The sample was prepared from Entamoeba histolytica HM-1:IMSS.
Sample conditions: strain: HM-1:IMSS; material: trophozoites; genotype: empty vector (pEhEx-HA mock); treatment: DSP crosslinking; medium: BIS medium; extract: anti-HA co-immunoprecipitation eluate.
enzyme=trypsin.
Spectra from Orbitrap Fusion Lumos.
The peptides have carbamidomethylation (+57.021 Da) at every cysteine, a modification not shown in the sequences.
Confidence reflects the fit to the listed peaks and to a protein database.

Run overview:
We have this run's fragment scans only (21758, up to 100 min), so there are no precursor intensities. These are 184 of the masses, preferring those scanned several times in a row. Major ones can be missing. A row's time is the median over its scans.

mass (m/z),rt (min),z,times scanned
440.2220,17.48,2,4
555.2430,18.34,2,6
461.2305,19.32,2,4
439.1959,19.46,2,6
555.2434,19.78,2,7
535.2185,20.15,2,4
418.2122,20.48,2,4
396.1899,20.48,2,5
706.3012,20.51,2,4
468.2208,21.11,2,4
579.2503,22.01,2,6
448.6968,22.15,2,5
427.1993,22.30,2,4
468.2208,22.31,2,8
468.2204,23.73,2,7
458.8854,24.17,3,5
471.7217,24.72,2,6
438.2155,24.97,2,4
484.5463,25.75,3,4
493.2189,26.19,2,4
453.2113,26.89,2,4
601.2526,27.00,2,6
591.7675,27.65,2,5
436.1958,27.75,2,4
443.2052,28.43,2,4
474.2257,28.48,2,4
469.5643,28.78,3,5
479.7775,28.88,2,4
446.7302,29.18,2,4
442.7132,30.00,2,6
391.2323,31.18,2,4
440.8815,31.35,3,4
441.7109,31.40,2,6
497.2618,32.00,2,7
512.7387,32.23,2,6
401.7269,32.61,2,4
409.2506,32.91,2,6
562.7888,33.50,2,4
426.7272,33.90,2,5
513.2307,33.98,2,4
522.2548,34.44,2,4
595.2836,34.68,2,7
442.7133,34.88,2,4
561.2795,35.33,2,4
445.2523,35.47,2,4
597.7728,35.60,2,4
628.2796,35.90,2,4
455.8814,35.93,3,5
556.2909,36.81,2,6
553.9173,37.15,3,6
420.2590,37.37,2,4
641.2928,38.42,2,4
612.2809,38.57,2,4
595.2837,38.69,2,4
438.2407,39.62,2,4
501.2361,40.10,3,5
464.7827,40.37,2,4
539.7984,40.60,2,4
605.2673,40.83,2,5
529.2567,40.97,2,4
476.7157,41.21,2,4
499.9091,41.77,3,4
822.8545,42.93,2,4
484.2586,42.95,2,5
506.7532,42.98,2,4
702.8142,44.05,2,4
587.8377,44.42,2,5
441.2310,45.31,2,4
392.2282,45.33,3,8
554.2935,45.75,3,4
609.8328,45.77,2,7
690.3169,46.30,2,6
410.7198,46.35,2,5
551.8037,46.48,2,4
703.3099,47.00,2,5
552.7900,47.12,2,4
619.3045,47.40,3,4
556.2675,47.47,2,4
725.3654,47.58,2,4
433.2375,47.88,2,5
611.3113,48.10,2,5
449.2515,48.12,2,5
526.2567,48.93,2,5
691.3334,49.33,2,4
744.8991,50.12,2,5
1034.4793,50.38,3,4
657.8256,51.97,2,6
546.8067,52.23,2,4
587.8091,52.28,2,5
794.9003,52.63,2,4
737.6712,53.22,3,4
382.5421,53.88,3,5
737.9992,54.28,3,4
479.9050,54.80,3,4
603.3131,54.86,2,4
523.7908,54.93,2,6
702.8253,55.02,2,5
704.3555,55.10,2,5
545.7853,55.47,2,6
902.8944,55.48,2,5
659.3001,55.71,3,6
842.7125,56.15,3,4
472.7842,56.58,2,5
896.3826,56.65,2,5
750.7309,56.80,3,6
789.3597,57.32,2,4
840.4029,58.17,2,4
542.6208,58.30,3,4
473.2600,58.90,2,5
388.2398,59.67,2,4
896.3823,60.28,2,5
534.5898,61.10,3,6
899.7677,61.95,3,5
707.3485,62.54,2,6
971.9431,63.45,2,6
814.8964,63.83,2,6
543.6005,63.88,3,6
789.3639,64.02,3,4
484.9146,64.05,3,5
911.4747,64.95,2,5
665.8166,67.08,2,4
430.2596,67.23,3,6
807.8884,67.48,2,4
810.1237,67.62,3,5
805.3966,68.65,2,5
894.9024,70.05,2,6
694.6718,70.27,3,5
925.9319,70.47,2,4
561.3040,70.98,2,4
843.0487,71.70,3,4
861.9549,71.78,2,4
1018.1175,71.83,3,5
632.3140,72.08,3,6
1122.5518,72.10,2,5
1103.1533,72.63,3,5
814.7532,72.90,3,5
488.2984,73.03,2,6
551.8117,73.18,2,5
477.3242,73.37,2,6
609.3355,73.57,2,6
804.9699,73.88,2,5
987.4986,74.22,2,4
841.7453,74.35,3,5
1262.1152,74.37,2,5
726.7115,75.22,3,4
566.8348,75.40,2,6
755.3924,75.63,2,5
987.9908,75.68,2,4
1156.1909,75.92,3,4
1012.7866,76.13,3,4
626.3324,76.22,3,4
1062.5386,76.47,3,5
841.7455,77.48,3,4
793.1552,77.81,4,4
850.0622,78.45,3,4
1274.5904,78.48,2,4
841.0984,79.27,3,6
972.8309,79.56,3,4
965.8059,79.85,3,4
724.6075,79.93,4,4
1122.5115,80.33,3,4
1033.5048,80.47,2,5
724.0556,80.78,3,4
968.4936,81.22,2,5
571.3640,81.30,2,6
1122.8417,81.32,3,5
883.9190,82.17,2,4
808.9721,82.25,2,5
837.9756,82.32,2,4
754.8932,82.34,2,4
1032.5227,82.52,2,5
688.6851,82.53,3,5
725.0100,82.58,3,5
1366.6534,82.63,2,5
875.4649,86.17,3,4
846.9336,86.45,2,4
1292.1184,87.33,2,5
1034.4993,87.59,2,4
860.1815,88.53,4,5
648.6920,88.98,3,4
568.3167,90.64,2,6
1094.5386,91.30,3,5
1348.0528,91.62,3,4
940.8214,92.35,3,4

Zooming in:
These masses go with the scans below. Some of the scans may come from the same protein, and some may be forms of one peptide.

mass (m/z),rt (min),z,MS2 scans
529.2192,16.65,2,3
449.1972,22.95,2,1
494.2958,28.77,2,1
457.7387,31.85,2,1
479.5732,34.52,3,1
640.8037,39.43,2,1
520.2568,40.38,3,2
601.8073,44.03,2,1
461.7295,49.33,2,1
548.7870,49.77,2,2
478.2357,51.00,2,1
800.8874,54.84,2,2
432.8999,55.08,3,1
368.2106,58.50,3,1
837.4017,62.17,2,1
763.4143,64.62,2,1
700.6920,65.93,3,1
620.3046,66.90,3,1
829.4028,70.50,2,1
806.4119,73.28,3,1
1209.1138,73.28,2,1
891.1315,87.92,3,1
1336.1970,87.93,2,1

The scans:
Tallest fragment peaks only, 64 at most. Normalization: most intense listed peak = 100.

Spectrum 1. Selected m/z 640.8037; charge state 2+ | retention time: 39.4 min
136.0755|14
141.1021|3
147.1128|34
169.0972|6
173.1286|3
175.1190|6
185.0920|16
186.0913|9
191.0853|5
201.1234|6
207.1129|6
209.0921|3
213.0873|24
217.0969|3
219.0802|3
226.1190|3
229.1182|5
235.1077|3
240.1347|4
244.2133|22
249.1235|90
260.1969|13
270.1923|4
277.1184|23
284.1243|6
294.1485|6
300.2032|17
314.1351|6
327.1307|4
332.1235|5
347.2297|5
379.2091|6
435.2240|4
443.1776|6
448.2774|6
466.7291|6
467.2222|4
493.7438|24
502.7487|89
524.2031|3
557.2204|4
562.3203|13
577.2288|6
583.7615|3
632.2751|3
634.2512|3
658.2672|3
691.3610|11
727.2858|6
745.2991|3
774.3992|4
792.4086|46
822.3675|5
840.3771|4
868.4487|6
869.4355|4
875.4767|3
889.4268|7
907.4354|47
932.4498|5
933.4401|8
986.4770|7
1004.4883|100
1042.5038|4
Leading candidate: FEPDTENTSLK
Estimated confidence: high
Alternative assignments: nothing close
Protein: PIWI, putative (EHI_125650, C4LVV2)
Explained peaks: 147.1128 -> y1, 173.1286 -> int. SL-CO, 185.0920 -> int. PD-CO, 201.1234 -> int. SL, 213.0873 -> int. PD, 249.1235 -> a2, 260.1969 -> y2, 277.1184 -> b2, 314.1351 -> int. PDT, 347.2297 -> y3, 443.1776 -> int. EPDT, 448.2774 -> y4, 493.7438 -> y9-H2O^2, 502.7487 -> y9^2, 557.2204 -> int. PDTEN, 562.3203 -> y5, 658.2672 -> int. PDTENT, 691.3610 -> y6, 774.3992 -> y7-H2O, 792.4086 -> y7, 889.4268 -> y8-H2O, 907.4354 -> y8, 986.4770 -> y9-H2O, 1004.4883 -> y9

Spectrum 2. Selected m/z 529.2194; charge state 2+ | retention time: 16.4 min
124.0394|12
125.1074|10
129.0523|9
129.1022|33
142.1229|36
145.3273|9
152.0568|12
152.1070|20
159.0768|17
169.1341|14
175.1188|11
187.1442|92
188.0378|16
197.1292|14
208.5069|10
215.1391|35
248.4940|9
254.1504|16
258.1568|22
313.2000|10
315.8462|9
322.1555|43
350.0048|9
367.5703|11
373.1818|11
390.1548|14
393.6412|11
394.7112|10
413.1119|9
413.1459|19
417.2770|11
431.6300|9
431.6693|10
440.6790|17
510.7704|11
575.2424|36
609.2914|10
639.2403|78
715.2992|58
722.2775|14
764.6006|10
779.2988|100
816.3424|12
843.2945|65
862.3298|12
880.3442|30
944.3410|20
Leading candidate: LTGM(ox)SDDM(ox)R
Estimated confidence: high
Alternative assignments: nothing close
Protein: PIWI, putative (EHI_125650, C4LVV2)
Explained peaks: 175.1188 -> y1, 187.1442 -> a2, 197.1292 -> b2-H2O, 215.1391 -> b2, 254.1504 -> b3-H2O, 258.1568 -> y2-CH4SO, 322.1555 -> y2, 373.1818 -> y3-CH4SO, 393.6412 -> y6^2, 413.1459 -> y7-H2O^2, 575.2424 -> y5-CH4SO, 639.2403 -> y5, 722.2775 -> y6-CH4SO, 779.2988 -> y7-CH4SO, 843.2945 -> y7, 880.3442 -> y8-CH4SO, 944.3410 -> y8

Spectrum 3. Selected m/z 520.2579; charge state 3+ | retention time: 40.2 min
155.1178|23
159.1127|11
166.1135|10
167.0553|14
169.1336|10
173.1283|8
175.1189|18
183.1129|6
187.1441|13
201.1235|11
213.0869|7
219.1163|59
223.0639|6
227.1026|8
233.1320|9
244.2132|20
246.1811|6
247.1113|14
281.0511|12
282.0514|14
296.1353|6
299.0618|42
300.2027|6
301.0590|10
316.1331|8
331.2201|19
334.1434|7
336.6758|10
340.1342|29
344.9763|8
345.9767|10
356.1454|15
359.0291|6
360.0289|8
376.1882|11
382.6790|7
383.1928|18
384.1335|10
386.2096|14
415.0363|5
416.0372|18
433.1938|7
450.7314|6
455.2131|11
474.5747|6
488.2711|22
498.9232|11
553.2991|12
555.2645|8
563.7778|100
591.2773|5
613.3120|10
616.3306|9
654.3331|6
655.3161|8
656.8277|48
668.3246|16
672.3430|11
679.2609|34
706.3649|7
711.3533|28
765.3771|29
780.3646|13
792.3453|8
Leading candidate: M(ox)VSVPEEVPEDRR
Estimated confidence: high
Alternative assignments: nothing close
Protein: PIWI, putative (EHI_125650, C4LVV2)
Explained peaks: 166.1135 -> y2^2, 175.1189 -> y1, 183.1129 -> b2-CH4SO, 219.1163 -> a2, 247.1113 -> b2, 316.1331 -> b3-H2O, 331.2201 -> y2, 334.1434 -> b3, 336.6758 -> y5^2, 356.1454 -> int. PEE, 386.2096 -> y6^2, 450.7314 -> y7^2, 455.2131 -> int. VPEE, 498.9232 -> p-CH4SO^3, 555.2645 -> y9-NH3^2, 563.7778 -> y9^2, 613.3120 -> y10^2, 654.3331 -> y5-H2O, 655.3161 -> y5-NH3, 656.8277 -> y11^2, 672.3430 -> y5, 706.3649 -> y12^2

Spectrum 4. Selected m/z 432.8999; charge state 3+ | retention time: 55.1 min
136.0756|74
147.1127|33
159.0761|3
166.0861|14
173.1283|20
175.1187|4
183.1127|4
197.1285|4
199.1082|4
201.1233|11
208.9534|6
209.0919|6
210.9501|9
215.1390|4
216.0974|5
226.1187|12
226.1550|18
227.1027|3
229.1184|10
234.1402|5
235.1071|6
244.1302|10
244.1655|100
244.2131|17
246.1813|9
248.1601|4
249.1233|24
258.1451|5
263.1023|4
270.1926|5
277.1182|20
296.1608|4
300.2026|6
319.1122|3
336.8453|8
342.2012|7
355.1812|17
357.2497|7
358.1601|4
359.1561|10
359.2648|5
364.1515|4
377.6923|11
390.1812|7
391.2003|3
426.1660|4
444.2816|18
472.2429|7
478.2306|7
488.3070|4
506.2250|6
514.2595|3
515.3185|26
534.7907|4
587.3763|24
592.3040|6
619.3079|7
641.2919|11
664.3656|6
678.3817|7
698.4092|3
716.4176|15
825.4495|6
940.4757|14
Leading candidate: IDKDFYASLPK
Estimated confidence: high
Alternative assignments: nothing close
Protein: PIWI, putative (EHI_125650, C4LVV2)
Explained peaks: 136.0756 -> immonium Y, 147.1127 -> y1, 159.0761 -> int. AS, 201.1233 -> a2, 226.1550 -> y2-H2O, 229.1184 -> b2, 235.1071 -> int. YA, 244.1302 -> int. DK, 244.1655 -> y2, 263.1023 -> int. DF, 357.2497 -> y3, 359.1561 -> int. DKD, 391.2003 -> int. KDF, 426.1660 -> int. DFY, 444.2816 -> y4, 472.2429 -> b4, 506.2250 -> int. DKDF, 515.3185 -> y5, 534.7907 -> y9^2, 592.3040 -> y10^2, 619.3079 -> b5, 678.3817 -> y6, 825.4495 -> y7, 940.4757 -> y8
Probably mixed in: FEVEIVK (2+), giving 246.1813 -> y2, 277.1182 -> b2, 359.2648 -> y3, 488.3070 -> y4, 587.3763 -> y5, 716.4176 -> y6

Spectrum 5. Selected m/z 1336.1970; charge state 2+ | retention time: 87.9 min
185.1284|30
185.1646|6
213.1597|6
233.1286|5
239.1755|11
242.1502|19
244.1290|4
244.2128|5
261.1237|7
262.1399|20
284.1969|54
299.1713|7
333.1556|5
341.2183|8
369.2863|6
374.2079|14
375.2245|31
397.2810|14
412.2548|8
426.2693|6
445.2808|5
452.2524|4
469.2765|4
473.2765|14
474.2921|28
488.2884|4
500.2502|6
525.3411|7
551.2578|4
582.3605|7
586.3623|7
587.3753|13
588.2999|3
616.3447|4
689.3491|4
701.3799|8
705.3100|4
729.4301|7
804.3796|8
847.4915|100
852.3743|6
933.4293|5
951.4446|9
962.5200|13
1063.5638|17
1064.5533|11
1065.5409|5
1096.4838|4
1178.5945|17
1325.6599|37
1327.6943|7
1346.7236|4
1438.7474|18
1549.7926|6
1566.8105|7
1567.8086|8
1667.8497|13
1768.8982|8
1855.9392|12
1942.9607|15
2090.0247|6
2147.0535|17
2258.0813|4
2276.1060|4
Leading candidate: LAVLQGFSSTTQIFDTDPYLVIDK
Estimated confidence: high
Alternative assignments: nothing close
Protein: PIWI, putative (EHI_125650, C4LVV2)
Explained peaks: 185.1284 -> b2, 185.1646 -> int. VL-CO, 213.1597 -> int. VL, 233.1286 -> int. PY-CO, 242.1502 -> int. LQ, 244.1290 -> y2-H2O, 261.1237 -> int. PY, 262.1399 -> y2, 284.1969 -> b3, 299.1713 -> int. LQG, 333.1556 -> int. QGF, 341.2183 -> int. VLQ, 369.2863 -> a4, 374.2079 -> int. PYL, 375.2245 -> y3, 397.2810 -> b4, 412.2548 -> int. AVLQ, 473.2765 -> int. PYLV, 474.2921 -> y4, 525.3411 -> b5, 582.3605 -> b6, 586.3623 -> int. PYLVI, 587.3753 -> y5, 729.4301 -> b7, 847.4915 -> y7, 962.5200 -> y8, 1063.5638 -> y9, 1178.5945 -> y10, 1325.6599 -> y11, 1327.6943 -> p-NH3^2, 1346.7236 -> b13, 1438.7474 -> y12, 1566.8105 -> y13, 1567.8086 -> y13 iso1, 1667.8497 -> y14, 1768.8982 -> y15, 1855.9392 -> y16, 1942.9607 -> y17, 2090.0247 -> y18, 2147.0535 -> y19, 2258.0813 -> y20-NH3

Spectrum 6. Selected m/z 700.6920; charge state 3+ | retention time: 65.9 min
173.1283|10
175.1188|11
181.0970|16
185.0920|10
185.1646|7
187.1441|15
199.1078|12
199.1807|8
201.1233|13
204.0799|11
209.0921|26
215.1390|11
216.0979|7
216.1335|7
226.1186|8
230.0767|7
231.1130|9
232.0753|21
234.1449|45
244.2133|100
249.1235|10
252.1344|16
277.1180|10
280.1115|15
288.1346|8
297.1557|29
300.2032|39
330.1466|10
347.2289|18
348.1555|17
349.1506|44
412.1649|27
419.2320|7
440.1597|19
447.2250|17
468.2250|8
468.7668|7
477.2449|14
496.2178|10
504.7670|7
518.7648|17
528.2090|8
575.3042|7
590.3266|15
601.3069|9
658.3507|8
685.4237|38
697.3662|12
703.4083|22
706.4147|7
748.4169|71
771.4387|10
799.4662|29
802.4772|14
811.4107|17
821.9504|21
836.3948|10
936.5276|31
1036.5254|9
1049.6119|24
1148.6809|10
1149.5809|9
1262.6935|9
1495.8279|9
Leading candidate: EPACFPSYVLHNPQIISK
Estimated confidence: high
Alternative assignments: nothing close
Protein: PIWI, putative (EHI_125650, C4LVV2)
Explained peaks: 199.1078 -> a2, 209.0921 -> b2-H2O, 216.1335 -> y2-H2O, 234.1449 -> y2, 330.1466 -> int. PSY-H2O, 347.2289 -> y3, 348.1555 -> int. PSY, 440.1597 -> b4-H2O, 447.2250 -> int. PSYV, 468.7668 -> y8^2, 685.4237 -> y6, 697.3662 -> int. PSYVLH, 748.4169 -> y13^2, 799.4662 -> y7, 821.9504 -> y14^2, 936.5276 -> y8, 1049.6119 -> y9, 1148.6809 -> y10, 1495.8279 -> y13

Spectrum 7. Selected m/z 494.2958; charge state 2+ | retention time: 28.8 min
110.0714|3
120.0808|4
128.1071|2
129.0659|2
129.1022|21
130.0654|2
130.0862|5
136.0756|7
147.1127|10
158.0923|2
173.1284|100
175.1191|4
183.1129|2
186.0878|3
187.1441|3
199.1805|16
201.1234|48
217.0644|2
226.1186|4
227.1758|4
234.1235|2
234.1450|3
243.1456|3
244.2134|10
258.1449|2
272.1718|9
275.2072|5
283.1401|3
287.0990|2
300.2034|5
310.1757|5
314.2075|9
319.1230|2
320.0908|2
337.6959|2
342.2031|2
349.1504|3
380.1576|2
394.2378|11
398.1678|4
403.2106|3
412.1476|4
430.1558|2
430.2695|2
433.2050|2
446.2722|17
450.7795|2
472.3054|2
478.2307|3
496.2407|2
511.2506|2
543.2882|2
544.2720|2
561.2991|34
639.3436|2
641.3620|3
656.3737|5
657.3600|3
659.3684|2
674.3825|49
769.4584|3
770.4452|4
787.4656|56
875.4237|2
Leading candidate: SIIIDGNKK
Estimated confidence: high
Alternative assignments: nothing close
Protein: PIWI, putative (EHI_125650, C4LVV2)
Explained peaks: 129.1022 -> y1-H2O, 130.0862 -> y1-NH3, 147.1127 -> y1, 173.1284 -> a2, 183.1129 -> b2-H2O, 199.1805 -> int. II-CO, 201.1234 -> b2, 227.1758 -> int. II, 243.1456 -> int. NK, 275.2072 -> y2, 287.0990 -> int. DGN, 314.2075 -> b3, 337.6959 -> y6^2, 342.2031 -> int. IID, 394.2378 -> y7^2, 446.2722 -> y4, 450.7795 -> y8^2, 543.2882 -> y5-H2O, 544.2720 -> y5-NH3, 561.2991 -> y5, 656.3737 -> y6-H2O, 657.3600 -> y6-NH3, 674.3825 -> y6, 769.4584 -> y7-H2O, 770.4452 -> y7-NH3, 787.4656 -> y7

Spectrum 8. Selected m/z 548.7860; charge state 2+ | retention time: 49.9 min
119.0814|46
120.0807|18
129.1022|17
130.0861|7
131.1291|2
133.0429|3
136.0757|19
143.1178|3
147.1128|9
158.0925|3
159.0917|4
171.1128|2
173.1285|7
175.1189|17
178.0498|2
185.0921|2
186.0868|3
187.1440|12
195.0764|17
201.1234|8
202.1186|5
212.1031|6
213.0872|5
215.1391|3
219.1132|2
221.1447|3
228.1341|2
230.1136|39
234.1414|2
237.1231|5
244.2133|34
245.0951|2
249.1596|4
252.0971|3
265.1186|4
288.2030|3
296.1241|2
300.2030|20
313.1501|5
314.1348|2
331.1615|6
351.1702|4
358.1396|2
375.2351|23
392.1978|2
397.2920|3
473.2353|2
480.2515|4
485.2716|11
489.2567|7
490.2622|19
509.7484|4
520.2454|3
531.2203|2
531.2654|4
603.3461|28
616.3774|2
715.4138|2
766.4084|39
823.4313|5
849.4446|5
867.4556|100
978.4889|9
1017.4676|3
Leading candidate: TQTYLDSIR
Estimated confidence: high
Alternative assignments: nothing close
Protein: PIWI, putative (EHI_125650, C4LVV2)
Explained peaks: 136.0757 -> immonium Y, 158.0925 -> y1-NH3, 173.1285 -> int. SI-CO, 175.1189 -> y1, 201.1234 -> int. SI, 202.1186 -> a2, 212.1031 -> b2-H2O, 213.0872 -> b2-NH3, 230.1136 -> b2, 237.1231 -> y4-NH3^2, 265.1186 -> int. TY, 288.2030 -> y2, 313.1501 -> b3-H2O, 314.1348 -> b3-NH3, 331.1615 -> b3, 375.2351 -> y3, 473.2353 -> y4-NH3, 489.2567 -> y8-H2O^2, 490.2622 -> y4, 603.3461 -> y5, 766.4084 -> y6, 849.4446 -> y7-H2O, 867.4556 -> y7, 978.4889 -> y8-NH3

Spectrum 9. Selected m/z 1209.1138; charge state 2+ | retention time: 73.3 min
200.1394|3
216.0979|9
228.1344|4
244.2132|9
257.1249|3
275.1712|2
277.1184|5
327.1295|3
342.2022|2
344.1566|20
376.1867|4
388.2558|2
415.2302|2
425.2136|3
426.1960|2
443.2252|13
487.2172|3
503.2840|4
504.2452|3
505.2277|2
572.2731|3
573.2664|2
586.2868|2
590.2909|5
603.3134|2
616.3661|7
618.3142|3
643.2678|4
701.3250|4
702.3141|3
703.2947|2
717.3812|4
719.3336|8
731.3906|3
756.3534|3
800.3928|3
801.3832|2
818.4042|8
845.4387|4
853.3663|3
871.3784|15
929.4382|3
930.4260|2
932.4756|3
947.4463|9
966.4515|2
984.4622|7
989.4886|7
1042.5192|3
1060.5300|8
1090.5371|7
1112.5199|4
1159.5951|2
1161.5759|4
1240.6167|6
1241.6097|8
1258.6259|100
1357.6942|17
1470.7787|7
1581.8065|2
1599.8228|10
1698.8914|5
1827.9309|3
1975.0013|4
Leading candidate: SQQVFEVELVPATGSNDLDIQK
Estimated confidence: high
Alternative assignments: nothing close
Protein: PIWI, putative (EHI_125650, C4LVV2)
Explained peaks: 200.1394 -> int. QV-CO, 216.0979 -> b2, 228.1344 -> int. QV, 257.1249 -> int. QQ, 275.1712 -> y2, 277.1184 -> int. FE, 327.1295 -> b3-NH3, 342.2022 -> int. VEL, 344.1566 -> b3, 376.1867 -> int. VFE, 388.2558 -> y3, 415.2302 -> a4, 425.2136 -> b4-H2O, 426.1960 -> b4-NH3, 443.2252 -> b4, 503.2840 -> y4, 504.2452 -> int. QVFE, 505.2277 -> int. FEVE, 573.2664 -> b5-NH3, 590.2909 -> b5, 616.3661 -> y5, 701.3250 -> b6-H2O, 702.3141 -> b6-NH3, 719.3336 -> b6, 731.3906 -> y6, 800.3928 -> b7-H2O, 801.3832 -> b7-NH3, 818.4042 -> b7, 845.4387 -> y7, 929.4382 -> b8-H2O, 930.4260 -> b8-NH3, 932.4756 -> y8, 947.4463 -> b8, 989.4886 -> y9, 1042.5192 -> b9-H2O, 1060.5300 -> b9, 1090.5371 -> y10, 1159.5951 -> b10, 1161.5759 -> y11, 1240.6167 -> y12-H2O, 1241.6097 -> y12-NH3, 1258.6259 -> y12, 1357.6942 -> y13, 1470.7787 -> y14, 1581.8065 -> y15-H2O, 1599.8228 -> y15, 1698.8914 -> y16, 1827.9309 -> y17, 1975.0013 -> y18

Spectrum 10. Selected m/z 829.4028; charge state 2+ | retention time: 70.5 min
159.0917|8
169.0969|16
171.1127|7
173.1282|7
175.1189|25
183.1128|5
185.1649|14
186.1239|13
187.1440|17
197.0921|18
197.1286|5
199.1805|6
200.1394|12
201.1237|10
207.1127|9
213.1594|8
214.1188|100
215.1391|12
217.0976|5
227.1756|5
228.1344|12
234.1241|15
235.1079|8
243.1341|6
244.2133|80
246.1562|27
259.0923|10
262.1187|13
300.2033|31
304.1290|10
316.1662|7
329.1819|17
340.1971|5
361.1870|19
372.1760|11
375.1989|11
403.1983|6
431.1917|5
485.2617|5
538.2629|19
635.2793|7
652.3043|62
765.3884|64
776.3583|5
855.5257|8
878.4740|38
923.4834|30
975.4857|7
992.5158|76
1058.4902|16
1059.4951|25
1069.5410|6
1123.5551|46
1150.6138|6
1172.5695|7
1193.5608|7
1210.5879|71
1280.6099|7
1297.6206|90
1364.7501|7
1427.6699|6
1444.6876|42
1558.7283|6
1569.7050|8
Leading candidate: VNFSSMNLINYEAR
Estimated confidence: high
Alternative assignments: nothing close
Protein: PIWI, putative (EHI_125650, C4LVV2)
Explained peaks: 175.1189 -> y1, 186.1239 -> a2, 197.0921 -> b2-NH3, 199.1805 -> int. LI-CO, 200.1394 -> int. NL-CO, 207.1127 -> int. FS-CO, 214.1188 -> b2, 217.0976 -> int. FS-H2O, 227.1756 -> int. LI, 228.1344 -> int. NL, 234.1241 -> int. NF-CO, 235.1079 -> int. FS, 246.1562 -> y2, 262.1187 -> int. NF, 361.1870 -> b3, 375.1989 -> y3, 431.1917 -> b4-NH3, 538.2629 -> y4, 635.2793 -> y5-NH3, 652.3043 -> y5, 765.3884 -> y6, 878.4740 -> y7, 975.4857 -> y8-NH3, 992.5158 -> y8, 1123.5551 -> y9, 1193.5608 -> y10-NH3, 1210.5879 -> y10, 1297.6206 -> y11, 1427.6699 -> y12-NH3, 1444.6876 -> y12, 1558.7283 -> y13

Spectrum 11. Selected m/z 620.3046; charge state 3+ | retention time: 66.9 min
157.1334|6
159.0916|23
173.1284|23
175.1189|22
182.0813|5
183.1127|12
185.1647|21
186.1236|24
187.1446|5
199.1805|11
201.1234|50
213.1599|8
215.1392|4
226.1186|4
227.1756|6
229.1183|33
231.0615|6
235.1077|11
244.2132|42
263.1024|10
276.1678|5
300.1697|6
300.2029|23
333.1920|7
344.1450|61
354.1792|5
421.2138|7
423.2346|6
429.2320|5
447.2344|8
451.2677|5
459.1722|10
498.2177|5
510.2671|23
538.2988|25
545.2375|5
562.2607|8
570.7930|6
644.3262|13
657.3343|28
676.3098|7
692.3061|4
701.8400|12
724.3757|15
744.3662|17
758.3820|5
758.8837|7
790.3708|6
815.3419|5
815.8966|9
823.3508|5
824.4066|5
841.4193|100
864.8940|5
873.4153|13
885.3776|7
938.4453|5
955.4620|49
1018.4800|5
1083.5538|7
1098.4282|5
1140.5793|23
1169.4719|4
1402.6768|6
Leading candidate: IDDIDFGKNPSFSFTR
Estimated confidence: high
Alternative assignments: nothing close
Protein: PIWI, putative (EHI_125650, C4LVV2)
Explained peaks: 175.1189 -> y1, 186.1236 -> int. GK, 201.1234 -> a2, 229.1183 -> b2, 231.0615 -> int. DD, 235.1077 -> int. SF, 263.1024 -> int. DF, 276.1678 -> y2, 333.1920 -> int. FGK, 344.1450 -> b3, 421.2138 -> y7^2, 423.2346 -> y3, 447.2344 -> int. FGKN, 459.1722 -> int. DDID, 510.2671 -> y4, 570.7930 -> y10^2, 644.3262 -> y11^2, 657.3343 -> y5, 701.8400 -> y12^2, 744.3662 -> y6, 758.3820 -> y13^2, 758.8837 -> y13^2 iso1, 815.8966 -> y14^2, 841.4193 -> y7, 864.8940 -> y15-NH3^2, 873.4153 -> y15^2, 955.4620 -> y8, 1018.4800 -> b9, 1083.5538 -> y9, 1140.5793 -> y10, 1402.6768 -> y12

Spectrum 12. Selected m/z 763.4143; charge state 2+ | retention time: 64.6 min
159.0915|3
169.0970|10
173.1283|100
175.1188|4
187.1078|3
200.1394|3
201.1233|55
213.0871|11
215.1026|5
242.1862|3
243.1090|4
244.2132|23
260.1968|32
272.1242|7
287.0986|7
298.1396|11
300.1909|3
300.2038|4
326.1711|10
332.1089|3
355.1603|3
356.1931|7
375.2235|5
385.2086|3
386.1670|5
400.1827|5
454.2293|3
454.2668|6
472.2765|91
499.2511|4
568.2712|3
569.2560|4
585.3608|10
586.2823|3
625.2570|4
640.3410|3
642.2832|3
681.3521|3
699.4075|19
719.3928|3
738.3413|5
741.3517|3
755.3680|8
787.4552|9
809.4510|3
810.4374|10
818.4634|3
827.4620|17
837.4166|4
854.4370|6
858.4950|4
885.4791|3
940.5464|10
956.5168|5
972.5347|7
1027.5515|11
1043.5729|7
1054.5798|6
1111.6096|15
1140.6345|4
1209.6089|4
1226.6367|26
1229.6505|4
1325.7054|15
Leading candidate: SIVDGNIQNIPDLK
Estimated confidence: high
Alternative assignments: nothing close
Protein: PIWI, putative (EHI_125650, C4LVV2)
Explained peaks: 173.1283 -> a2, 187.1078 -> int. VD-CO, 201.1233 -> b2, 213.0871 -> int. PD, 215.1026 -> int. VD, 242.1862 -> y2-H2O, 243.1090 -> int. QN, 260.1968 -> y2, 272.1242 -> int. VDG, 287.0986 -> int. DGN, 300.1909 -> b3, 326.1711 -> int. IPD, 356.1931 -> int. NIQ, 375.2235 -> y3, 385.2086 -> int. IVDG, 386.1670 -> int. VDGN, 400.1827 -> int. DGNI, 454.2293 -> b5-H2O, 454.2668 -> y4-H2O, 472.2765 -> y4, 568.2712 -> b6-H2O, 569.2560 -> b6-NH3, 585.3608 -> y5, 586.2823 -> b6, 681.3521 -> b7-H2O, 699.4075 -> y6, 809.4510 -> y7-H2O, 810.4374 -> y7-NH3, 827.4620 -> y7, 940.5464 -> y8, 1054.5798 -> y9, 1111.6096 -> y10, 1209.6089 -> y11-NH3, 1226.6367 -> y11, 1325.7054 -> y12

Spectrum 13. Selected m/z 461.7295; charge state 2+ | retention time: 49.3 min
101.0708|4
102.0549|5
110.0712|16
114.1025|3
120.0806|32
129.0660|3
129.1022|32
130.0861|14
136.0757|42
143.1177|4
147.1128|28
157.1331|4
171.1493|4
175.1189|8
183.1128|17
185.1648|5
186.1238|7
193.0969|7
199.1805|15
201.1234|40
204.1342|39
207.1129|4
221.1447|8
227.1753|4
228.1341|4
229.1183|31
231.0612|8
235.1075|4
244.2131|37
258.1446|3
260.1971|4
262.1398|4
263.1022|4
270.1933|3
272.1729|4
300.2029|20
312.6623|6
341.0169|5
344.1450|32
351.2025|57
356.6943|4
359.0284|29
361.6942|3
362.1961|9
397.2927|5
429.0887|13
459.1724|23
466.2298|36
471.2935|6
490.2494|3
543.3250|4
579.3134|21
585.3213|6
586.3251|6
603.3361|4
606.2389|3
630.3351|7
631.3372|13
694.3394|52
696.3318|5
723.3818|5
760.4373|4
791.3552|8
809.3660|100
Relative to scan 11, this peptide measures about 936.45 Da lighter. Recurring here: scan 11's b2 and b3. Moved by the same mass: that scan's y10 to 204.1342 (y2 here), y12 to 466.2298 (y4 here).
Leading candidate: IDDIDFGK
Estimated confidence: high
Alternative assignments: nothing close
Protein: PIWI, putative (EHI_125650, C4LVV2)
Explained peaks: 120.0806 -> immonium F, 129.1022 -> y1-H2O, 130.0861 -> y1-NH3, 147.1128 -> y1, 186.1238 -> y2-H2O, 201.1234 -> a2, 204.1342 -> y2, 229.1183 -> b2, 231.0612 -> int. DD, 235.1075 -> int. DF-CO, 263.1022 -> int. DF, 344.1450 -> b3, 351.2025 -> y3, 459.1724 -> int. DDID, 466.2298 -> y4, 579.3134 -> y5, 694.3394 -> y6, 791.3552 -> y7-H2O, 809.3660 -> y7

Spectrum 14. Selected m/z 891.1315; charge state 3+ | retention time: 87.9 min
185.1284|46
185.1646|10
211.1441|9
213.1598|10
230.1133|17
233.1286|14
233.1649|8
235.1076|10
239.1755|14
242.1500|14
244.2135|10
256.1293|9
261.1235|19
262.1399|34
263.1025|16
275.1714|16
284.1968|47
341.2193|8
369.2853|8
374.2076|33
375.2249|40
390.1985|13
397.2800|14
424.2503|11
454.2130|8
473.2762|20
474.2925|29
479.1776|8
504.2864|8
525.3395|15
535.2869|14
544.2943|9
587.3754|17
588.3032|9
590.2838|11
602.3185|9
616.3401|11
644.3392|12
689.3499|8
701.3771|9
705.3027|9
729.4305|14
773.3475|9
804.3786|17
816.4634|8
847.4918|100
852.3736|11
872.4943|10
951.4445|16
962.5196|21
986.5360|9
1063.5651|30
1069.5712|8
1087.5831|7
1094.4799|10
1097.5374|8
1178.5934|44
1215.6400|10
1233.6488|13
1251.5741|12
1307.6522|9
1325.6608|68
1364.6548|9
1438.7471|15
Same neutral mass as scan 5, in a different charge state and at about the same time. Recurring here: that scan's y4, y5, y7, y8, y9, y10, y11 and y12.
Leading candidate: LAVLQGFSSTTQIFDTDPYLVIDK
Estimated confidence: high
Alternative assignments: nothing close
Protein: PIWI, putative (EHI_125650, C4LVV2)
Explained peaks: 185.1284 -> b2, 185.1646 -> int. VL-CO, 213.1598 -> int. VL, 230.1133 -> int. TQ, 233.1286 -> int. PY-CO, 235.1076 -> int. FS, 242.1500 -> int. LQ, 261.1235 -> int. PY, 262.1399 -> y2, 263.1025 -> int. FD, 284.1968 -> b3, 341.2193 -> int. VLQ, 369.2853 -> a4, 374.2076 -> int. PYL, 375.2249 -> y3, 397.2800 -> b4, 424.2503 -> y7^2, 473.2762 -> int. PYLV, 474.2925 -> y4, 479.1776 -> int. FDTD, 525.3395 -> b5, 587.3754 -> y5, 729.4305 -> b7, 816.4634 -> b8, 847.4918 -> y7, 962.5196 -> y8, 986.5360 -> b10-H2O, 1063.5651 -> y9, 1087.5831 -> b11-H2O, 1178.5934 -> y10, 1215.6400 -> b12-H2O, 1233.6488 -> b12, 1307.6522 -> y11-H2O, 1325.6608 -> y11, 1438.7471 -> y12

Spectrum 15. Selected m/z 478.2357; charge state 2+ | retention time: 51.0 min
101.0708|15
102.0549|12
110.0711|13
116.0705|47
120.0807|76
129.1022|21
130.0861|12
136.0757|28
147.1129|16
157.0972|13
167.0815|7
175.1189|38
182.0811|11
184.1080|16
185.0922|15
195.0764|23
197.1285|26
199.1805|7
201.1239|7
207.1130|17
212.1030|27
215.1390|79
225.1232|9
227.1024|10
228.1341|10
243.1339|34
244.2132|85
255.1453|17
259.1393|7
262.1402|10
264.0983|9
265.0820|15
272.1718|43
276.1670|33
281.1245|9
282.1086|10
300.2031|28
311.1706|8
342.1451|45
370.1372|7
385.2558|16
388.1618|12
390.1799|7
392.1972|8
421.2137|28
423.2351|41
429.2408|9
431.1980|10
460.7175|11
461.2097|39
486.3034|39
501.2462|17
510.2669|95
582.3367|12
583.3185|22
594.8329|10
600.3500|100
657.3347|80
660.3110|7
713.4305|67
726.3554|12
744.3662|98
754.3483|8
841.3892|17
Relative to scan 11, this peptide measures about 903.44 Da lighter. Recurring here: that scan's y1, y2, y3, y4, y5, y6 and y7^2.
Leading candidate: NPSFSFTR
Estimated confidence: high
Alternative assignments: nothing close
Protein: PIWI, putative (EHI_125650, C4LVV2)
Explained peaks: 120.0807 -> immonium F, 175.1189 -> y1, 184.1080 -> a2, 195.0764 -> b2-NH3, 212.1030 -> b2, 259.1393 -> y2-NH3, 276.1670 -> y2, 281.1245 -> b3-H2O, 282.1086 -> b3-NH3, 421.2137 -> y7^2, 423.2351 -> y3, 510.2669 -> y4, 657.3347 -> y5, 726.3554 -> y6-H2O, 744.3662 -> y6
Probably mixed in: ELINTIPR (2+), giving 243.1339 -> b2, 272.1718 -> y2, 385.2558 -> y3, 486.3034 -> y4, 600.3500 -> y5, 713.4305 -> y6

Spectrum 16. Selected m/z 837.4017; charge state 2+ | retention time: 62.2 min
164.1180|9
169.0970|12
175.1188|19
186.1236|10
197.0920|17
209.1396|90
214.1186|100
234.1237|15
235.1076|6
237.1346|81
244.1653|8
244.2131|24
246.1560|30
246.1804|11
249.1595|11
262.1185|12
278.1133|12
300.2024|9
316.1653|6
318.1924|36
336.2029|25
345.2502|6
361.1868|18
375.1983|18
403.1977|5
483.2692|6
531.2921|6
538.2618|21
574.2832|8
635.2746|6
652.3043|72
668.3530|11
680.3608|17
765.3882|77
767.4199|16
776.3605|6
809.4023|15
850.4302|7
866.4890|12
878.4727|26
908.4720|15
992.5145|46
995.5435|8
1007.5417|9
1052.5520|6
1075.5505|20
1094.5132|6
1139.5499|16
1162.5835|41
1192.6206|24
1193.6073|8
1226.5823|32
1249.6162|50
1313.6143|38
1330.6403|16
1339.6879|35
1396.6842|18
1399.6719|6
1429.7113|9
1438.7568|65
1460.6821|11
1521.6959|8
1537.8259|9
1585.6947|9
Relative to scan 10, the neutral mass is about 16.00 Da heavier. The peaks in common include scan 10's y1, y2, y3, y4, y5, y6, y7 and y8. Shifted by that mass: scan 10's y9 to 1139.5499, y10 to 1226.5823, y11 to 1313.6143, y12 to 1460.6821.
Leading candidate: VNFSSM(ox)NLINYEAR
Estimated confidence: high
Alternative assignments: nothing close
Protein: PIWI, putative (EHI_125650, C4LVV2)
Explained peaks: 175.1188 -> y1, 186.1236 -> a2, 197.0920 -> b2-NH3, 214.1186 -> b2, 246.1560 -> y2, 361.1868 -> b3, 375.1983 -> y3, 538.2618 -> y4, 635.2746 -> y5-NH3, 652.3043 -> y5, 765.3882 -> y6, 878.4727 -> y7, 992.5145 -> y8, 1075.5505 -> y9-CH4SO, 1139.5499 -> y9, 1162.5835 -> y10-CH4SO, 1226.5823 -> y10, 1249.6162 -> y11-CH4SO, 1313.6143 -> y11, 1396.6842 -> y12-CH4SO, 1460.6821 -> y12
Probably mixed in: HVVFGQVVEGYDVVK (2+), giving 237.1346 -> b2, 246.1804 -> y2, 336.2029 -> b3, 345.2502 -> y3, 483.2692 -> b4, 668.3530 -> b6, 680.3608 -> y6, 767.4199 -> b7, 809.4023 -> y7, 866.4890 -> b8, 908.4720 -> y8, 1007.5417 -> y9, 1052.5520 -> b10, 1192.6206 -> y11, 1330.6403 -> b12, 1339.6879 -> y12, 1429.7113 -> b13, 1438.7568 -> y13, 1537.8259 -> y14

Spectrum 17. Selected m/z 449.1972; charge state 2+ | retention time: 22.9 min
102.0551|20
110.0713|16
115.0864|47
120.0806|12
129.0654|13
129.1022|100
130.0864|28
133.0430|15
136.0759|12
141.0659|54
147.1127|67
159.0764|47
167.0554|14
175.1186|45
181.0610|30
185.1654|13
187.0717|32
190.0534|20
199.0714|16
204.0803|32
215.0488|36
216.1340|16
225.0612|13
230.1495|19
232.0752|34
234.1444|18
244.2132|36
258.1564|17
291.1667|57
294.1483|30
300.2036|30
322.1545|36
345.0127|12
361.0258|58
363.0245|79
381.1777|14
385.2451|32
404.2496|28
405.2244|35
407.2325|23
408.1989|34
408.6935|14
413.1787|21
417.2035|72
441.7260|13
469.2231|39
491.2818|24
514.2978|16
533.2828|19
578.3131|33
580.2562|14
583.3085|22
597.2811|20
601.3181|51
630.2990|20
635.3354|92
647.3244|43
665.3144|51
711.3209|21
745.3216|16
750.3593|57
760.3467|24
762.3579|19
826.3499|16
Leading candidate: ADNQFM(ox)R
Estimated confidence: fairly high
Alternative assignments: nothing close
Protein: PIWI, putative (EHI_125650, C4LVV2)
Explained peaks: 120.0806 -> immonium F, 159.0764 -> a2, 175.1186 -> y1, 187.0717 -> b2, 258.1564 -> y2-CH4SO, 322.1545 -> y2, 405.2244 -> y3-CH4SO, 469.2231 -> y3, 533.2828 -> y4-CH4SO, 580.2562 -> y4-NH3, 597.2811 -> y4, 647.3244 -> y5-CH4SO, 711.3209 -> y5, 762.3579 -> y6-CH4SO, 826.3499 -> y6

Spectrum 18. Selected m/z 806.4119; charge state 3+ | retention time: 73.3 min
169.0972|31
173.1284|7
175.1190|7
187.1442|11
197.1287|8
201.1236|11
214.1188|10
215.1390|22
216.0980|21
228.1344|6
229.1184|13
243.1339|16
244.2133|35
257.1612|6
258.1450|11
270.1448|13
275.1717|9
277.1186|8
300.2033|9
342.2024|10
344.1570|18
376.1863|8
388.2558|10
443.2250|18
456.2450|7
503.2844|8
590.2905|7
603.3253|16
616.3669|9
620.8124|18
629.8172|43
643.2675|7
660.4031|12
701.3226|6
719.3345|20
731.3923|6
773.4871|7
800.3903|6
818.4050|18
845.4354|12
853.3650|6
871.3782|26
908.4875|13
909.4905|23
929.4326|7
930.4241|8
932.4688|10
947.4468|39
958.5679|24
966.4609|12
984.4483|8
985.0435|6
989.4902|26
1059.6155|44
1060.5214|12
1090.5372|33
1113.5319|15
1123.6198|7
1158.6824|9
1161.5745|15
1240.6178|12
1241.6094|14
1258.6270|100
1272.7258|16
The same neutral mass as scan 9, in a different charge state and at about the same time. Recurring here: that scan's y5, y6, y7, y8, y9, y10, y11 and y12.
Leading candidate: SQQVFEVELVPATGSNDLDIQK
Estimated confidence: high
Alternative assignments: nothing close
Protein: PIWI, putative (EHI_125650, C4LVV2)
Explained peaks: 169.0972 -> int. PA, 197.1287 -> int. VP, 201.1236 -> int. EV-CO, 215.1390 -> int. EL-CO, 216.0980 -> b2, 228.1344 -> int. QV, 229.1184 -> int. EV, 243.1339 -> int. EL, 257.1612 -> y2-H2O, 258.1450 -> y2-NH3, 270.1448 -> int. PAT, 275.1717 -> y2, 277.1186 -> int. FE, 342.2024 -> int. VEL, 344.1570 -> b3, 376.1863 -> int. VFE, 388.2558 -> y3, 443.2250 -> b4, 503.2844 -> y4, 590.2905 -> b5, 616.3669 -> y5, 620.8124 -> y12-H2O^2, 629.8172 -> y12^2, 701.3226 -> b6-H2O, 719.3345 -> b6, 731.3923 -> y6, 800.3903 -> b7-H2O, 818.4050 -> b7, 845.4354 -> y7, 929.4326 -> b8-H2O, 930.4241 -> b8-NH3, 932.4688 -> y8, 947.4468 -> b8, 989.4902 -> y9, 1060.5214 -> b9, 1090.5372 -> y10, 1161.5745 -> y11, 1240.6178 -> y12-H2O, 1241.6094 -> y12-NH3, 1258.6270 -> y12

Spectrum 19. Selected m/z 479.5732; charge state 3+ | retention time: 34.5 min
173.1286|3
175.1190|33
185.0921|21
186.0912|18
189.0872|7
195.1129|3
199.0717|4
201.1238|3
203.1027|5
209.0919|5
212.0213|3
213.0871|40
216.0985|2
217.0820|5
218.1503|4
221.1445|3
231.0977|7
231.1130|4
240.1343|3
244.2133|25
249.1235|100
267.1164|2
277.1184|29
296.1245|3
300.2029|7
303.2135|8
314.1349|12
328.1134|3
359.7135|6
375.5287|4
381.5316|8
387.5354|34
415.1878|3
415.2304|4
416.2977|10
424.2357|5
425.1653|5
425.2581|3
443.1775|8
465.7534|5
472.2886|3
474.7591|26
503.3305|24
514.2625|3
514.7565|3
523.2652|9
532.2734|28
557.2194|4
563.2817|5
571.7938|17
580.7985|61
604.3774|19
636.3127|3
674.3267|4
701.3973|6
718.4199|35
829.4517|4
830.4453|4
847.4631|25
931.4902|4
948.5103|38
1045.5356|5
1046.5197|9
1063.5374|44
Relative to scan 1, the neutral mass is about 156.10 Da heavier. The peaks in common include scan 1's b2. Moved by the same mass: scan 1's y1 to 303.2135 (y2 here), y2 to 416.2977 (y3 here), y3 to 503.3305 (y4 here), y4 to 604.3774 (y5 here), y5 to 718.4199 (y6 here).
Leading candidate: FEPDTENTSLKR
Estimated confidence: high
Alternative assignments: nothing close
Protein: PIWI, putative (EHI_125650, C4LVV2)
Explained peaks: 173.1286 -> int. SL-CO, 175.1190 -> y1, 185.0921 -> int. PD-CO, 189.0872 -> int. TS, 199.0717 -> int. DT-H2O, 201.1238 -> int. SL, 203.1027 -> int. TE-CO, 213.0871 -> int. PD, 216.0985 -> int. NT, 217.0820 -> int. DT, 231.0977 -> int. TE, 249.1235 -> a2, 277.1184 -> b2, 296.1245 -> int. PDT-H2O, 303.2135 -> y2, 314.1349 -> int. PDT, 359.7135 -> y6^2, 387.5354 -> y10^3, 415.2304 -> y7-H2O^2, 416.2977 -> y3, 424.2357 -> y7^2, 443.1775 -> int. EPDT, 465.7534 -> y8-H2O^2, 474.7591 -> y8^2, 503.3305 -> y4, 523.2652 -> y9-H2O^2, 532.2734 -> y9^2, 557.2194 -> int. PDTEN, 571.7938 -> y10-H2O^2, 580.7985 -> y10^2, 604.3774 -> y5, 636.3127 -> y11-H2O^2, 701.3973 -> y6-NH3, 718.4199 -> y6, 829.4517 -> y7-H2O, 847.4631 -> y7, 931.4902 -> y8-NH3, 948.5103 -> y8, 1045.5356 -> y9-H2O, 1046.5197 -> y9-NH3, 1063.5374 -> y9

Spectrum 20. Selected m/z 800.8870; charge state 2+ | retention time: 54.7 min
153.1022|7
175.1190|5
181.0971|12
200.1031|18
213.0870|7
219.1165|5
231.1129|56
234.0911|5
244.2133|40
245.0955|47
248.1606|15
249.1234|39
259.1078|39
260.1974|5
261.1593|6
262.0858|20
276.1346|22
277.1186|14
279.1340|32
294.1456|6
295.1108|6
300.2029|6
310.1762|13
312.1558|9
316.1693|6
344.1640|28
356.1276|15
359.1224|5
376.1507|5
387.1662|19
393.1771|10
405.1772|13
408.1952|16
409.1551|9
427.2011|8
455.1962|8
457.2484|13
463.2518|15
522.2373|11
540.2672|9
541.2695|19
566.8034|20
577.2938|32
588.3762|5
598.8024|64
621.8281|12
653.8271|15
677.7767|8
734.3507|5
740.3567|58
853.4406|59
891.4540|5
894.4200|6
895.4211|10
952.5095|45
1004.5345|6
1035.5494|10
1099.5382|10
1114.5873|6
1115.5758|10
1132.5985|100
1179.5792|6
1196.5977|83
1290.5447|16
Leading candidate: EFQPM(ox)VLYNSQTK
Estimated confidence: high
Alternative assignments: nothing close
Protein: PIWI, putative (EHI_125650, C4LVV2)
Explained peaks: 245.0955 -> int. PM(ox), 248.1606 -> y2, 249.1234 -> a2, 259.1078 -> b2-H2O, 276.1346 -> int. FQ, 277.1186 -> b2, 344.1640 -> int. PM(ox)V, 387.1662 -> b3-H2O, 405.1772 -> b3, 457.2484 -> int. PM(ox)VL, 463.2518 -> y4, 541.2695 -> y9-H2O^2, 566.8034 -> y10-CH4SO^2, 577.2938 -> y5, 598.8024 -> y10^2, 653.8271 -> y11-H2O^2, 734.3507 -> int. PM(ox)VLYN, 740.3567 -> y6, 853.4406 -> y7, 952.5095 -> y8, 1035.5494 -> y9-CH4SO, 1099.5382 -> y9, 1132.5985 -> y10-CH4SO, 1179.5792 -> y10-NH3, 1196.5977 -> y10

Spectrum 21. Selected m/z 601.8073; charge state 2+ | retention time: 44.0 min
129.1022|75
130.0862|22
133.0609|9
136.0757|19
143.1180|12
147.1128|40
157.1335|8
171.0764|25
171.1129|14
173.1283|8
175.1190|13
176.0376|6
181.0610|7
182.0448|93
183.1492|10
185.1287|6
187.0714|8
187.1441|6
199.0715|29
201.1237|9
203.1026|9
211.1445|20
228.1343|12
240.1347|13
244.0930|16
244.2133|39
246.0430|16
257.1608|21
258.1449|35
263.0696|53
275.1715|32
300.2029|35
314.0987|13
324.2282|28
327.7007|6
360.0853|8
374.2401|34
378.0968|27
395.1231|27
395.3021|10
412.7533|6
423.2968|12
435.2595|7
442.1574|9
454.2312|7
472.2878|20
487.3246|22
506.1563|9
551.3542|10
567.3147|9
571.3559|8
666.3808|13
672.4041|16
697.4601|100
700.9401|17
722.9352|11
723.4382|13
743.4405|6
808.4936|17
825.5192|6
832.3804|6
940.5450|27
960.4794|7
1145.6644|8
Leading candidate: DM(ox)DQPLLVQK
Estimated confidence: high
Alternative assignments: nothing close
Protein: PIWI, putative (EHI_125650, C4LVV2)
Explained peaks: 129.1022 -> y1-H2O, 130.0862 -> y1-NH3, 147.1128 -> y1, 199.0715 -> b2-CH4SO, 257.1608 -> y2-H2O, 258.1449 -> y2-NH3, 263.0696 -> b2, 275.1715 -> y2, 314.0987 -> b3-CH4SO, 324.2282 -> int. PLL, 360.0853 -> b3-H2O, 374.2401 -> y3, 378.0968 -> b3, 423.2968 -> int. PLLV, 442.1574 -> b4-CH4SO, 454.2312 -> int. DQPL, 487.3246 -> y4, 506.1563 -> b4, 551.3542 -> int. PLLVQ, 697.4601 -> y6, 808.4936 -> y7-NH3, 825.5192 -> y7, 940.5450 -> y8

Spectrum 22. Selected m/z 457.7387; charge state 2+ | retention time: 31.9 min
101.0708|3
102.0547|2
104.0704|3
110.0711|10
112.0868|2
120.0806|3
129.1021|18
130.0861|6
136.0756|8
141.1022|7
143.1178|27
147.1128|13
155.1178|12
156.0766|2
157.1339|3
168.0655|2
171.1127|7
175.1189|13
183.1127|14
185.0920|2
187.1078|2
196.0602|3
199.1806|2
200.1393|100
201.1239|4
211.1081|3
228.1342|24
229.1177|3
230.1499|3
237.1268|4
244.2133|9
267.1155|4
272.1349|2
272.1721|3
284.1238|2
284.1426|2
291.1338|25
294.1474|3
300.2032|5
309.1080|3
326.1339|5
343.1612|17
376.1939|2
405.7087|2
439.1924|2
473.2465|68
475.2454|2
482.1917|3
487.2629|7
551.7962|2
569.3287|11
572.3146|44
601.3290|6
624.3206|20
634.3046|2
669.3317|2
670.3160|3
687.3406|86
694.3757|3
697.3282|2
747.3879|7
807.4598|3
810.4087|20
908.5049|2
Leading candidate: NIDVPSNR
Estimated confidence: high
Alternative assignments: nothing close
Protein: PIWI, putative (EHI_125650, C4LVV2)
Explained peaks: 112.0868 -> immonium R-NH3, 175.1189 -> y1, 185.0920 -> int. PS, 200.1393 -> a2, 201.1239 -> int. ID-CO, 211.1081 -> b2-NH3, 228.1342 -> b2, 229.1177 -> int. ID, 237.1268 -> y4^2, 272.1349 -> y2-NH3, 326.1339 -> b3-NH3, 343.1612 -> b3, 376.1939 -> y3, 473.2465 -> y4, 572.3146 -> y5, 669.3317 -> y6-H2O, 670.3160 -> y6-NH3, 687.3406 -> y6

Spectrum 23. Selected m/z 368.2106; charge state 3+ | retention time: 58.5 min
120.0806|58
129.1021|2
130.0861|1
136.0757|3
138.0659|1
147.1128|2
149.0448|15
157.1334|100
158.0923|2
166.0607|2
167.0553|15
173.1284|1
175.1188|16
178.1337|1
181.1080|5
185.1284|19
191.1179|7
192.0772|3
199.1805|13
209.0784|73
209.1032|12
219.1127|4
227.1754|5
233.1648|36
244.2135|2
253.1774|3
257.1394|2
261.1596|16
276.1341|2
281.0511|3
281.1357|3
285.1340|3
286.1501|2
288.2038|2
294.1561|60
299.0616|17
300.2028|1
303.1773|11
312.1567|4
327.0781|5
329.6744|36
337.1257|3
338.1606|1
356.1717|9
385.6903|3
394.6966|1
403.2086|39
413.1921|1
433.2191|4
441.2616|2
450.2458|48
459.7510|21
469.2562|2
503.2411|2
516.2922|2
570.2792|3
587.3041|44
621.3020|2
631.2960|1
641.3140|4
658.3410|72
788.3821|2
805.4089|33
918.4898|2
Leading candidate: ALLFAHFQR
Estimated confidence: high
Alternative assignments: nothing close
Protein: PIWI, putative (EHI_125650, C4LVV2)
Explained peaks: 120.0806 -> immonium F, 157.1334 -> a2, 158.0923 -> y1-NH3, 175.1188 -> y1, 181.1080 -> int. AH-CO, 185.1284 -> b2, 191.1179 -> int. FA-CO, 199.1805 -> int. LL-CO, 209.1032 -> int. AH, 219.1127 -> int. FA, 227.1754 -> int. LL, 233.1648 -> int. LF-CO, 257.1394 -> int. HF-CO, 261.1596 -> int. LF, 276.1341 -> int. FQ, 285.1340 -> int. HF, 286.1501 -> y2-NH3, 294.1561 -> y4^2, 303.1773 -> y2, 329.6744 -> y5^2, 356.1717 -> int. FAH, 394.6966 -> y6-NH3^2, 403.2086 -> y6^2, 413.1921 -> int. HFQ, 433.2191 -> y3-NH3, 450.2458 -> y3, 459.7510 -> y7^2, 469.2562 -> int. LFAH, 503.2411 -> int. FAHF, 516.2922 -> y8^2, 570.2792 -> y4-NH3, 587.3041 -> y4, 641.3140 -> y5-NH3, 658.3410 -> y5, 788.3821 -> y6-NH3, 805.4089 -> y6, 918.4898 -> y7

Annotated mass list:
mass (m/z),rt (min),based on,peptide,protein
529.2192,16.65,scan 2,LTGM(ox)SDDM(ox)R,"PIWI, putative (C4LVV2)"
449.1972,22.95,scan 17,ADNQFM(ox)R,"PIWI, putative (C4LVV2)"
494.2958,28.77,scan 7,SIIIDGNKK,"PIWI, putative (C4LVV2)"
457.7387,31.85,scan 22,NIDVPSNR,"PIWI, putative (C4LVV2)"
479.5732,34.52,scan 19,FEPDTENTSLKR,"PIWI, putative (C4LVV2)"
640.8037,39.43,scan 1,FEPDTENTSLK,"PIWI, putative (C4LVV2)"
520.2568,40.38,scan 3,M(ox)VSVPEEVPEDRR,"PIWI, putative (C4LVV2)"
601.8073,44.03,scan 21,DM(ox)DQPLLVQK,"PIWI, putative (C4LVV2)"
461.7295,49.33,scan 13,IDDIDFGK,"PIWI, putative (C4LVV2)"
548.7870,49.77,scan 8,TQTYLDSIR,"PIWI, putative (C4LVV2)"
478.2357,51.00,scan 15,NPSFSFTR,"PIWI, putative (C4LVV2)"
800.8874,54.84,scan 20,EFQPM(ox)VLYNSQTK,"PIWI, putative (C4LVV2)"
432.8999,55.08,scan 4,IDKDFYASLPK,"PIWI, putative (C4LVV2)"
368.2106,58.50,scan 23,ALLFAHFQR,"PIWI, putative (C4LVV2)"
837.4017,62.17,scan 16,VNFSSM(ox)NLINYEAR,"PIWI, putative (C4LVV2)"
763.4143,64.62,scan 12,SIVDGNIQNIPDLK,"PIWI, putative (C4LVV2)"
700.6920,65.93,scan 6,EPACFPSYVLHNPQIISK,"PIWI, putative (C4LVV2)"
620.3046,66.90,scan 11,IDDIDFGKNPSFSFTR,"PIWI, putative (C4LVV2)"
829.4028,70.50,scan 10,VNFSSMNLINYEAR,"PIWI, putative (C4LVV2)"
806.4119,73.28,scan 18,SQQVFEVELVPATGSNDLDIQK,"PIWI, putative (C4LVV2)"
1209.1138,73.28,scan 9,SQQVFEVELVPATGSNDLDIQK,"PIWI, putative (C4LVV2)"
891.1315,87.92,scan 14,LAVLQGFSSTTQIFDTDPYLVIDK,"PIWI, putative (C4LVV2)"
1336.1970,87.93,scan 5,LAVLQGFSSTTQIFDTDPYLVIDK,"PIWI, putative (C4LVV2)"

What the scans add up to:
- Scans 1, 2, 3, 4, 5, 6, 7, 8, 9, 10, 11, 12, 13, 14, 15, 16, 17, 18, 19, 20, 21, 22 and 23: 20 peptides of PIWI, putative (EHI_125650, C4LVV2). These scans cover residues 23-33, 53-87, 95-107, 115-136, 143-151, 176-199, 206-214, 224-236, 241-256, 278-287, 312-327, 346-359, 368-385 and 388-395 of its 937 residues.